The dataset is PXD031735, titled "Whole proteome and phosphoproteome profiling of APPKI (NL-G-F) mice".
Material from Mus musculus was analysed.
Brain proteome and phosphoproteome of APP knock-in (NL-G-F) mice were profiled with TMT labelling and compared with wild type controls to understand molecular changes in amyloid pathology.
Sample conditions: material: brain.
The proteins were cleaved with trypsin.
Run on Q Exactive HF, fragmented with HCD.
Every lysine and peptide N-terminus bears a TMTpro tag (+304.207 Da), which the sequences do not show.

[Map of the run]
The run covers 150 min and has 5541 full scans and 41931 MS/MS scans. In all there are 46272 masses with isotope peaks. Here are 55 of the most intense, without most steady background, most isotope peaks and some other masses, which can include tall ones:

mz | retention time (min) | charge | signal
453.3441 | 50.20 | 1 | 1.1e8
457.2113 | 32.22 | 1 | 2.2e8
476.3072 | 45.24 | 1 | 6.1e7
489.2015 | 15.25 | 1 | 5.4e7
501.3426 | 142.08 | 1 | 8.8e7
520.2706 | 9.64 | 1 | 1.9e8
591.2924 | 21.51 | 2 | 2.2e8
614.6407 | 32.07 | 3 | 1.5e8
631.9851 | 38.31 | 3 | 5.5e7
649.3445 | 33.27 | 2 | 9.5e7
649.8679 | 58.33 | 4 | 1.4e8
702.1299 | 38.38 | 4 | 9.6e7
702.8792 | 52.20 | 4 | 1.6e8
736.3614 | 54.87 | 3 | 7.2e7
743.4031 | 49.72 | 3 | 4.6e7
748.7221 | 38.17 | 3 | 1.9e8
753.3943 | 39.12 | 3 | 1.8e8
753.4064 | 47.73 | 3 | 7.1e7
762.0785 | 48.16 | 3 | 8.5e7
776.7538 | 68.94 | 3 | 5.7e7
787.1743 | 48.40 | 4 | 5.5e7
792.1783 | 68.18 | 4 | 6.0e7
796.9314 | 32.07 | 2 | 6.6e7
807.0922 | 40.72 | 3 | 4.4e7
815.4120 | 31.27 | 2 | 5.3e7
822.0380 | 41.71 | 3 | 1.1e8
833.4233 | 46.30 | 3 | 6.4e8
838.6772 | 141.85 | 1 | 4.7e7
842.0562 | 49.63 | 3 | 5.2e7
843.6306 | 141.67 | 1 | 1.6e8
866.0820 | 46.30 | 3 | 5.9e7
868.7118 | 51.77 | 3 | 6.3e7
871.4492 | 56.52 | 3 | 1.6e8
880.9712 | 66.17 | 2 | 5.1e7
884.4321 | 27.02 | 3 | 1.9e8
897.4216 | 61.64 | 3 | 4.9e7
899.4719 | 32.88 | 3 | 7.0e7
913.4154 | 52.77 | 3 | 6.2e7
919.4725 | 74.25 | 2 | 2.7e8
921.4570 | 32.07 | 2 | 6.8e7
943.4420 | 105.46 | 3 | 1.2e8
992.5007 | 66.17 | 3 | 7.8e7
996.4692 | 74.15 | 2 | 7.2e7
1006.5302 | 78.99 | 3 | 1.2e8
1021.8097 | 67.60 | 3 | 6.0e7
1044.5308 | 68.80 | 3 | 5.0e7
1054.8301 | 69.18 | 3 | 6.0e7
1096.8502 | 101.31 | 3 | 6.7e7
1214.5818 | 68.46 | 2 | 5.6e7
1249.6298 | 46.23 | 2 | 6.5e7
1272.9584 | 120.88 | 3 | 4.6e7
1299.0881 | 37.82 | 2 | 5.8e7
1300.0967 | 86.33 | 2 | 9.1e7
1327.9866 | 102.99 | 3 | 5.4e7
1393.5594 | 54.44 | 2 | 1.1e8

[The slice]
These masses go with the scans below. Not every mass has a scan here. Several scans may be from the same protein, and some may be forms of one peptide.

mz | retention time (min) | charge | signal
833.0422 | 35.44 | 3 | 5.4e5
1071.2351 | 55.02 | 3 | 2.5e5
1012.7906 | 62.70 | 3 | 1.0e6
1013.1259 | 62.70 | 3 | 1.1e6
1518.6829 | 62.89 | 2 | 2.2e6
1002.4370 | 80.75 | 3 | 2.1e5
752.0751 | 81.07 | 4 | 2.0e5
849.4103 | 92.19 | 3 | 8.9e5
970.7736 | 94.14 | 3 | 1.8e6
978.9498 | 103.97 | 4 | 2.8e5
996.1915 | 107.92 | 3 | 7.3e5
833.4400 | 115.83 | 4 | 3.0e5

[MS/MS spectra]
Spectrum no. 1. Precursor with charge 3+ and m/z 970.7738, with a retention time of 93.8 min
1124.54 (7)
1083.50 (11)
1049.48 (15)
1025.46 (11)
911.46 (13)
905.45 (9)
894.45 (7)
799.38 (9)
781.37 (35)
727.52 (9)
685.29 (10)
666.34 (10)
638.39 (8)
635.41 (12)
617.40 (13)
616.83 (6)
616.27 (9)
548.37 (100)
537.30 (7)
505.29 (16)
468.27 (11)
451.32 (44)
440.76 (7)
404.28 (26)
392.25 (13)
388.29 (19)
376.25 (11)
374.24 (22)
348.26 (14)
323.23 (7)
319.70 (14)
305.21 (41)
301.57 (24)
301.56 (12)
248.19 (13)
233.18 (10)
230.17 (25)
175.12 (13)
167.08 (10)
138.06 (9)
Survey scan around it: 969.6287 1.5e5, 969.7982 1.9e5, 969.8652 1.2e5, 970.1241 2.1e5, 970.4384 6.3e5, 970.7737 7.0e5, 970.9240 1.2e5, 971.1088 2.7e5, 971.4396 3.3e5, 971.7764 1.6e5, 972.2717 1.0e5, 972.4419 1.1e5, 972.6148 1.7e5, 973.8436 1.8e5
Assignment: VPHLEEVMS(ph)PVTT(ph)PTDEDVGHR as its M+1 isotope
Conf.: 45%
Competing matches: VPHLEEVMS(ph)PVT(ph)TPTDEDVGHR as its M+1 isotope - 15%; VPHLEEVMSPVT(ph)T(ph)PTDEDVGHR as its M+1 isotope - 10%; something else - 30%
What each peak is (best match):
y(1) +R 175.12
y(4) +VGH 468.27
y(9) 1025.46
b(1) +V 404.28
b(3) +PH 638.39
b(3)++ 319.70
b(5)++ +LE 440.76
b(6)++ +E 505.29
tag ion 305.21

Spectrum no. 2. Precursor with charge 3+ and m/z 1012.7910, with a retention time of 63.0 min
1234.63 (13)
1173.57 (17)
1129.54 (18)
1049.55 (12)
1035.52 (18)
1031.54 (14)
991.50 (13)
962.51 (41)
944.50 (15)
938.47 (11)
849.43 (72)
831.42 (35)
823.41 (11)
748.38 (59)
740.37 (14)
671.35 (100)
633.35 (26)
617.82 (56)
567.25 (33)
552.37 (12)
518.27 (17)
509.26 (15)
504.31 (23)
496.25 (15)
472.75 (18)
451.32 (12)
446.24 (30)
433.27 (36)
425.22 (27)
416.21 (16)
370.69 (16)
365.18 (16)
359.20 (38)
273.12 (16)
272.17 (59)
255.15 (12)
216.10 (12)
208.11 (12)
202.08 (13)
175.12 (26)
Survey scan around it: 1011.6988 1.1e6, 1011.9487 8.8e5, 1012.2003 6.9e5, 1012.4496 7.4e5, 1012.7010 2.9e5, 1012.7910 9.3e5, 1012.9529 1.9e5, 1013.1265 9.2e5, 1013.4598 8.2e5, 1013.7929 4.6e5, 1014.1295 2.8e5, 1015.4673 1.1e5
Assignment: QAEDTISNASSQLSS(ph)PPTS(ph)PQSSPR
Conf.: 75%
Competing matches: QAEDTISNASSQLS(ph)SPPTS(ph)PQSSPR - 15%; QAEDTISNASS(ph)QLSSPPTS(ph)PQSSPR - 5%
What each peak is (best match):
y(1) +R 175.12
y(2) +P 272.17
y(3) +S 359.20
y(4) +S 446.24
y(6) +PQ 671.35
y(10)++ 567.25
b(1) +Q 433.27
b(2) +A 504.31
b(3) +E 633.35
b(4) +D 748.38
b(5) +T 849.43
b(6) +I 962.51
b(7) +S 1049.55
b(9) +NA 1234.63
y(2)-NH3 255.15
y(7)-H3PO4 740.37
y(7)-H3PO4++ 370.69
y(9)-H3PO4 938.47
y(10)-H3PO4 1035.52
y(10)-H3PO4++ 518.27
b(5)-H2O 831.42
b(6)-H2O 944.50
b(7)-H2O 1031.54
int SN 202.08
int SQ 216.10
int SNA 273.12
int TISN 416.21

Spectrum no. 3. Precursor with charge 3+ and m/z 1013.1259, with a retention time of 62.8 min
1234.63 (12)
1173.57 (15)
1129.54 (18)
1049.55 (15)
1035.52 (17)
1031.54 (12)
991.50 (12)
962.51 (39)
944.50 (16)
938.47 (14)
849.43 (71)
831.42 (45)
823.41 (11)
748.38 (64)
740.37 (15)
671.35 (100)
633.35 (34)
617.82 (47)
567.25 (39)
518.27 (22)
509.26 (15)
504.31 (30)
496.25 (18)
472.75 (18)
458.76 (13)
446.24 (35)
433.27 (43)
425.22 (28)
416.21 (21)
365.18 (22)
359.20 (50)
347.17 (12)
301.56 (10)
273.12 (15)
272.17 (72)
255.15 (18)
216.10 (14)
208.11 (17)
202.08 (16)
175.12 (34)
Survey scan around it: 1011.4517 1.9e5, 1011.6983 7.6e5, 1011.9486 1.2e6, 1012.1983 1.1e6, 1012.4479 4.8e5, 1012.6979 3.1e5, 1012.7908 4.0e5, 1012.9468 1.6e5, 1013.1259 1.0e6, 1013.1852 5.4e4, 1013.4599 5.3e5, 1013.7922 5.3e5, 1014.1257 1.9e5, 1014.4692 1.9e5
Assignment: QAEDTISNASSQLSS(ph)PPTS(ph)PQSSPR as its M+1 isotope
Conf.: 70%
Competing matches: QAEDTISNASSQLS(ph)SPPTS(ph)PQSSPR as its M+1 isotope - 15%; QAEDTISNASS(ph)QLSSPPTS(ph)PQSSPR as its M+1 isotope - 5%
What each peak is (best match):
y(1) +R 175.12
y(2) +P 272.17
y(3) +S 359.20
y(4) +S 446.24
y(6) +PQ 671.35
y(10)++ 567.25
b(1) +Q 433.27
b(2) +A 504.31
b(3) +E 633.35
b(4) +D 748.38
b(5) +T 849.43
b(6) +I 962.51
b(7) +S 1049.55
b(9) +NA 1234.63
y(2)-NH3 255.15
y(7)-H3PO4 740.37
y(9)-H3PO4 938.47
y(10)-H3PO4 1035.52
y(10)-H3PO4++ 518.27
b(5)-H2O 831.42
b(6)-H2O 944.50
b(7)-H2O 1031.54
int SN 202.08
int SQ 216.10
int SNA 273.12
int TISN 416.21

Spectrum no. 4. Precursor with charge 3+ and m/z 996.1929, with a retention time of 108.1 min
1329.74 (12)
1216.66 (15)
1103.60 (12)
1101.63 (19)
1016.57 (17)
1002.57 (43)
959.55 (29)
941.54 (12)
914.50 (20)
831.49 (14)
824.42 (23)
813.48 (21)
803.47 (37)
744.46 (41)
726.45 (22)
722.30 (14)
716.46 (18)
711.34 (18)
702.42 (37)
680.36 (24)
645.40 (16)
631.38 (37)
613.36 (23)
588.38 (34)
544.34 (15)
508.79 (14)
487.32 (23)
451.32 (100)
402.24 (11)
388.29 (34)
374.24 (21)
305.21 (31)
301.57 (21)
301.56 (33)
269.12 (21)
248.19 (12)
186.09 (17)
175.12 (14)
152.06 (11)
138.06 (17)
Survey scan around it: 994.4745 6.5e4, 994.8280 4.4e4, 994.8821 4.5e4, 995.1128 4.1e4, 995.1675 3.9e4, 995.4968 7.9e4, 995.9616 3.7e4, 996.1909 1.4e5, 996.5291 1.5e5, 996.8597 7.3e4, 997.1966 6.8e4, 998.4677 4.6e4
Assignment: S(ph)LGSLSQGSANATVLDVAQTGGHK
Conf.: 99%
What each peak is:
y(1) +K 451.32
y(2) +H 588.38
y(3) +G 645.40
y(4) +G 702.42
y(5) +T 803.47
y(5)++ 402.24
y(7) +AQ 1002.57
y(8) +V 1101.63
y(9) +D 1216.66
y(10) +L 1329.74
y(6)-NH3 914.50
b(2)-H3PO4 487.32
b(3)-H3PO4 544.34
b(4)-H3PO4 631.38
b(4)-H2O 711.34
b(5)-H3PO4 744.46
b(5)-H2O 824.42
b(6)-H3PO4 831.49
b(7)-H3PO4 959.55
b(8)-H3PO4 1016.57
b(9)-H3PO4 1103.60
int QG 186.09
tag ion 305.21

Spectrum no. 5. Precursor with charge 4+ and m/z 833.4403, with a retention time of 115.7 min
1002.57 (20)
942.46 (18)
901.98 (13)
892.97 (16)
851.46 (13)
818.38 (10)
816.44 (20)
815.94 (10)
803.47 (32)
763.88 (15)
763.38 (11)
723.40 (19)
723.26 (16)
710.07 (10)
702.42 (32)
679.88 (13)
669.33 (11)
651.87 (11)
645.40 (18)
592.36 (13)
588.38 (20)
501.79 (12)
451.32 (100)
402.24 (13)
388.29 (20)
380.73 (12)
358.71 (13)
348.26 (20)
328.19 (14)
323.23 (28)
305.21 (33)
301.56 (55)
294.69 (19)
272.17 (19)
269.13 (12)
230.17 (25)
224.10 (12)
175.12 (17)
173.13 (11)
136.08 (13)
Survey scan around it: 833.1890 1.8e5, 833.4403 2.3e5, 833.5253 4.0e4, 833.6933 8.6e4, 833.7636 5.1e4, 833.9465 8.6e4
Assignment: WRS(ph)LGSLSQGSANATVLDVAQTGGHK as its M+2 isotope
Conf.: 60%
Competing matches: WRSLGS(ph)LSQGSANATVLDVAQTGGHK as its M+2 isotope - 10%; WRSLGSLS(ph)QGSANATVLDVAQTGGHK as its M+2 isotope - 10%; something else - 20%
What each peak is (best match):
y(1) +K 451.32
y(2) +H 588.38
y(2)++ 294.69
y(3) +G 645.40
y(4) +G 702.42
y(5) +T 803.47
y(5)++ 402.24
y(7) +AQ 1002.57
y(7)++ 501.79
b(3)-H3PO4++ 358.71
b(10)-H3PO4++ 679.88
b(11)-H3PO4++ 723.40
b(11)-H2O++ 763.38
b(13)-H3PO4++ 815.94
b(14)-H3PO4++ 851.46
b(15)-H3PO4++ 901.98
b(15)-NH3++ 942.46
int VLD 328.19
tag ion 305.21
b(11)-H2O++ isotope 763.88
b(13)-H3PO4++ isotope 816.44

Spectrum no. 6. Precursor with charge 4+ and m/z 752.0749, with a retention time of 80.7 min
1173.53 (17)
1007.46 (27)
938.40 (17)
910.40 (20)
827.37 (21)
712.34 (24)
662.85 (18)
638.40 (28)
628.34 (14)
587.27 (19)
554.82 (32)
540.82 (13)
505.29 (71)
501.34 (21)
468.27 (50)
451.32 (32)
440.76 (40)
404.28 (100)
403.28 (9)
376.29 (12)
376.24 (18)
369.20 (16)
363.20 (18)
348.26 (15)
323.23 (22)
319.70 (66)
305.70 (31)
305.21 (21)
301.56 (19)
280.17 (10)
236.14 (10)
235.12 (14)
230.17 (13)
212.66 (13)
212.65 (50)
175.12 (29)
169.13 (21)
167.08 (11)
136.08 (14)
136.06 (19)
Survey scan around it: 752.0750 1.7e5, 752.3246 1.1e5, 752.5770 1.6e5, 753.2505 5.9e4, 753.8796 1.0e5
Assignment: VPHLEEVM(ox)S(ph)PVTT(ph)PT(ph)DEDVGHR
Conf.: 65%
Competing matches: VPHLEEVM(ox)S(ph)PVT(ph)TPT(ph)DEDVGHR - 30%
What each peak is (best match):
y(1) +R 175.12
y(3) +GH 369.20
y(4) +V 468.27
y(6) +ED 712.34
y(7) +D 827.37
b(1) +V 404.28
b(2) +P 501.34
b(3) +H 638.40
b(3)++ 319.70
b(4)++ +L 376.24
b(5)++ +E 440.76
b(6)++ +E 505.29
b(7)++ +V 554.82
b(8)++ +M(ox) 628.34
y(8)-H3PO4 910.40
y(9)-H3PO4 1007.46
b(9)-H3PO4++ 662.85
a(1) 376.29
int PH 235.12
tag ion 305.21

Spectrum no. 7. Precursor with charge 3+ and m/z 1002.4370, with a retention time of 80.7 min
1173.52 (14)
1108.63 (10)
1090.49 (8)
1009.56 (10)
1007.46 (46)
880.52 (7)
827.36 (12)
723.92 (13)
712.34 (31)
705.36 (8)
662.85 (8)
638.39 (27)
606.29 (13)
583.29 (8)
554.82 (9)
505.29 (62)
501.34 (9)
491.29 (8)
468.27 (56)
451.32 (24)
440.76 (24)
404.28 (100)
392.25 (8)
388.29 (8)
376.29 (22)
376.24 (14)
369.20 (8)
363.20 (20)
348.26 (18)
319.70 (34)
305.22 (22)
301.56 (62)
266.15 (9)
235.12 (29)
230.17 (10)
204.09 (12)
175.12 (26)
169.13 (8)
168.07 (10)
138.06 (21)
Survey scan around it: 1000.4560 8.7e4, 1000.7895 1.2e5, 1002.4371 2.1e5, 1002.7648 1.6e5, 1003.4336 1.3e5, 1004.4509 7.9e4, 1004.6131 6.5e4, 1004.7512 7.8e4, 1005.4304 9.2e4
Assignment: VPHLEEVM(ox)S(ph)PVTT(ph)PT(ph)DEDVGHR
Conf.: 80%
Competing matches: VPHLEEVM(ox)S(ph)PVT(ph)TPT(ph)DEDVGHR - 10%; something else - 10%
What each peak is (best match):
y(1) +R 175.12
y(3) +GH 369.20
y(4) +V 468.27
y(5) +D 583.29
y(6) +E 712.34
y(7) +D 827.36
b(1) +V 404.28
b(2) +P 501.34
b(3) +H 638.39
b(3)++ 319.70
b(4)++ +L 376.24
b(5) +E 880.52
b(5)++ 440.76
b(6) +E 1009.56
b(6)++ 505.29
b(7) +V 1108.63
b(7)++ 554.82
y(9)-H3PO4 1007.46
b(9)-H3PO4++ 662.85
a(1) 376.29
int PH 235.12
int PHLEE 606.29
int PHLEEV 705.36
tag ion 305.22

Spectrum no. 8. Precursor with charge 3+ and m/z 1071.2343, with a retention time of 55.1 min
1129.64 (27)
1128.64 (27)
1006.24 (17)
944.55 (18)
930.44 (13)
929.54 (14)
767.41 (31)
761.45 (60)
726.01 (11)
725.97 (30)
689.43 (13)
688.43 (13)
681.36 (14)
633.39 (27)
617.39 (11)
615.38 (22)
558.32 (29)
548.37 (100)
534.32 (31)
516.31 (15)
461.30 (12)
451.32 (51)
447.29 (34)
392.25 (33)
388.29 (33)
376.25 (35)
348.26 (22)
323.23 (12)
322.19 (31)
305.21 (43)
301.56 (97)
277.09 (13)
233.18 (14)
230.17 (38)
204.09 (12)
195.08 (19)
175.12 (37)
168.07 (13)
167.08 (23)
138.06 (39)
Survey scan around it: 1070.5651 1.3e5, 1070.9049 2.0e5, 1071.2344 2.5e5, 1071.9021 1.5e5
Assignment: AASVQPATASKS(ph)PVPSQQAS(ph)PK as its M+2 isotope
Conf.: 55%
Competing matches: AASVQPAT(ph)ASKSPVPSQQAS(ph)PK as its M+2 isotope - 25%; AASVQPATAS(ph)KSPVPSQQAS(ph)PK as its M+2 isotope - 20%
What each peak is (best match):
y(1) +K 451.32
y(2) +P 548.37
b(1) +A 376.25
b(2) +A 447.29
b(3) +S 534.32
b(4) +V 633.39
b(5) +Q 761.45
b(7) +PA 929.54
y(3)-H3PO4 617.39
y(4)-H3PO4 688.43
y(6)-H3PO4 944.55
y(8)-H3PO4 1128.64
b(3)-H2O 516.31
b(4)-H2O 615.38
a(1) 348.26
tag ion 305.21
y(4)-H3PO4 isotope 689.43
y(8)-H3PO4 isotope 1129.64

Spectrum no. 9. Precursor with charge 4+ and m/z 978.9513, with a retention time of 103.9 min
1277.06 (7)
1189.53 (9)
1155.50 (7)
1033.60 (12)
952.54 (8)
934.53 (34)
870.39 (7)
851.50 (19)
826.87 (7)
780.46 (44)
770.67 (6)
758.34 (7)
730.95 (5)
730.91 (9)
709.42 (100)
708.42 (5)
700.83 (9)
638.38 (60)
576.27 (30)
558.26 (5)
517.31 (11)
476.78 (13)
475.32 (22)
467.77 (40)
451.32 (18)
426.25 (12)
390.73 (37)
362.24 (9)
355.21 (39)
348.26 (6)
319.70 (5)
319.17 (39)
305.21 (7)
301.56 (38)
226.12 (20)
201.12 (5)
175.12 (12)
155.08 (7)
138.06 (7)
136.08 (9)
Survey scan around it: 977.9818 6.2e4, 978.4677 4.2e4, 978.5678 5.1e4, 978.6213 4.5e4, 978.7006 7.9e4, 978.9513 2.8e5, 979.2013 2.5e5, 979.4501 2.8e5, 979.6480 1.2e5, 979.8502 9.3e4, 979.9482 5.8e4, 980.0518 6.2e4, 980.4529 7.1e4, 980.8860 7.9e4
Assignment: GLYAAATVISS(ph)PSTEELSHDQGDRAS(ph)LDAADSGR as its M+1 isotope
Conf.: 50%
Competing matches: GLYAAATVIS(ph)SPSTEELSHDQGDRAS(ph)LDAADSGR as its M+1 isotope - 20%; GLYAAATVISSPS(ph)TEELSHDQGDRAS(ph)LDAADSGR as its M+1 isotope - 10%; GLYAAATVISSPST(ph)EELSHDQGDRAS(ph)LDAADSGR as its M+1 isotope - 5%; something else - 15%
What each peak is (best match):
y(1) +R 175.12
y(3) +SG 319.17
y(6) +AAD 576.27
b(1) +G 362.24
b(2) +L 475.32
b(3) +Y 638.38
b(4) +A 709.42
b(5) +A 780.46
b(6) +A 851.50
b(7) +T 952.54
y(6)-H2O 558.26
y(14)-H3PO4++ 700.83
y(15)-H3PO4++ 758.34
y(16)-H3PO4++ 826.87
y(17)-H3PO4++ 870.39
b(7)-H2O 934.53
b(8)-H2O 1033.60
int TV 201.12
immonium Y 136.08
tag ion 305.21

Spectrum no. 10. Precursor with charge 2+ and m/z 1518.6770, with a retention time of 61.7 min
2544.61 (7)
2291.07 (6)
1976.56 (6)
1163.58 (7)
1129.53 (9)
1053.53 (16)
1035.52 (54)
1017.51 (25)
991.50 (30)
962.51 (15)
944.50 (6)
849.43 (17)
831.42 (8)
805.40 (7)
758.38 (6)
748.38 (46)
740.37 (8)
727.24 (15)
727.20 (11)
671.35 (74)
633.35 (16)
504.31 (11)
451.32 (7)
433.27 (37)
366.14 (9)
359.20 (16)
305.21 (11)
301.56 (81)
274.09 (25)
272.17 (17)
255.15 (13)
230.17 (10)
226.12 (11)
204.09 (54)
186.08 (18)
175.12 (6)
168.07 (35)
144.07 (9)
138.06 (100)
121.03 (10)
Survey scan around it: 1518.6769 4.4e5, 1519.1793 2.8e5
Assignment: QAEDTISNAS(ph)SQLSS(ph)PPTSPQSSPR
Conf.: 20%
Competing matches: QAEDTISNASS(ph)QLSS(ph)PPTSPQSSPR - 15%; QAEDTISNASSQLS(ph)S(ph)PPTSPQSSPR - 15%; QAEDTISNASSQLSS(ph)PPTS(ph)PQSSPR - 15%; something else - 35%
What each peak is (best match):
y(1) +R 175.12
y(2) +P 272.17
y(3) +S 359.20
y(6) +PQS 671.35
y(7) +S 758.38
y(10) +PPT 1053.53
b(1) +Q 433.27
b(2) +A 504.31
b(3) +E 633.35
b(4) +D 748.38
b(5) +T 849.43
b(6) +I 962.51
b(8) +SN 1163.58
y(2)-NH3 255.15
y(7)-H2O 740.37
y(10)-H2O 1035.52
b(5)-H2O 831.42
b(6)-H2O 944.50
int PQ 226.12
tag ion 305.21

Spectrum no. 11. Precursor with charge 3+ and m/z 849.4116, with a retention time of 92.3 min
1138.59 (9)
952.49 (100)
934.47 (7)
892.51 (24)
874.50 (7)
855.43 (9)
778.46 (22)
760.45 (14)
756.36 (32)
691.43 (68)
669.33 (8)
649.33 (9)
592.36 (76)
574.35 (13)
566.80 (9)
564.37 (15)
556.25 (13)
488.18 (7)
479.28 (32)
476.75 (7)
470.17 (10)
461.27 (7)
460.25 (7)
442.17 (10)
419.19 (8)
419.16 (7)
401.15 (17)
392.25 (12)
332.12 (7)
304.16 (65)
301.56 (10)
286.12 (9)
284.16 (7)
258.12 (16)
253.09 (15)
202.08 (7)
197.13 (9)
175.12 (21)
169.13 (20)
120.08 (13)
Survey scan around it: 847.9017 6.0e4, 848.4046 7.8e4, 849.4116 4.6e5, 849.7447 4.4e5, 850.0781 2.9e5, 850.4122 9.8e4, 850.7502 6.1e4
Assignment: SSIVSNSS(ph)FDSVPVSLHDER
Conf.: 65%
Competing matches: SSIVSNS(ph)SFDSVPVSLHDER - 30%
What each peak is (best match):
y(1) +R 175.12
y(2) +E 304.16
y(3) +D 419.19
y(4) +H 556.25
y(5) +L 669.33
y(6) +S 756.36
y(7) +V 855.43
y(8) +P 952.49
y(8)++ 476.75
y(10) +SV 1138.59
b(1) +S 392.25
b(2) +S 479.28
b(3) +I 592.36
b(4) +V 691.43
b(5) +S 778.46
b(6) +N 892.51
y(8)-H2O 934.47
b(2)-H2O 461.27
b(3)-H2O 574.35
b(5)-H2O 760.45
b(6)-H2O 874.50
a(3) 564.37
int VP-CO 169.13
int VP 197.13
int SN 202.08
int HD 253.09
int SVP 284.16
int PVSLHD 649.33
immonium F 120.08

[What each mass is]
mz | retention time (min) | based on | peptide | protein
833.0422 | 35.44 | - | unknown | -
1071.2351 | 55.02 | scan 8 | AASVQPATASKS(ph)PVPSQQAS(ph)PK as its M+2 isotope (site uncertain) | Pclo
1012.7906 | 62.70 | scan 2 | QAEDTISNASSQLSS(ph)PPTS(ph)PQSSPR (site uncertain) | Rapgef2
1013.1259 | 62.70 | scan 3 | QAEDTISNASSQLSS(ph)PPTS(ph)PQSSPR as its M+1 isotope (site uncertain) | Rapgef2
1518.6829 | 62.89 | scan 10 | QAEDTISNAS(ph)SQLSS(ph)PPTSPQSSPR (only a guess) | Rapgef2, if the peptide is right
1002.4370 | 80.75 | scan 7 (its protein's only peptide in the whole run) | VPHLEEVM(ox)S(ph)PVTT(ph)PT(ph)DEDVGHR (site uncertain) | Gramd1b (rests on one peptide)
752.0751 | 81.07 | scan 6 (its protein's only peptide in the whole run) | VPHLEEVM(ox)S(ph)PVTT(ph)PT(ph)DEDVGHR (site uncertain) | Gramd1b (rests on one peptide)
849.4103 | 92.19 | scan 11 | SSIVSNSS(ph)FDSVPVSLHDER (site uncertain) | Rapgef2
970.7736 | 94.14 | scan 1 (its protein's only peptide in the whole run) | VPHLEEVMS(ph)PVTT(ph)PTDEDVGHR as its M+1 isotope (only a guess) | Gramd1b, if the peptide is right (rests on one peptide)
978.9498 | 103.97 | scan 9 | GLYAAATVISS(ph)PSTEELSHDQGDRAS(ph)LDAADSGR as its M+1 isotope (only a guess) | Rapgef2, if the peptide is right
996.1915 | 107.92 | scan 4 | S(ph)LGSLSQGSANATVLDVAQTGGHK | Rapgef2
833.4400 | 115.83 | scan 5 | WRS(ph)LGSLSQGSANATVLDVAQTGGHK as its M+2 isotope (site uncertain) | Rapgef2

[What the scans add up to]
- Scans 2, 3, 4, 5 and 11: 4 peptides of Rap guanine nucleotide exchange factor 2 (Rapgef2, Q8CHG7). These scans cover residues 928-953, 1101-1125 and 1151-1170 of its 1496 residues. Scans 9 and 10 may belong here too.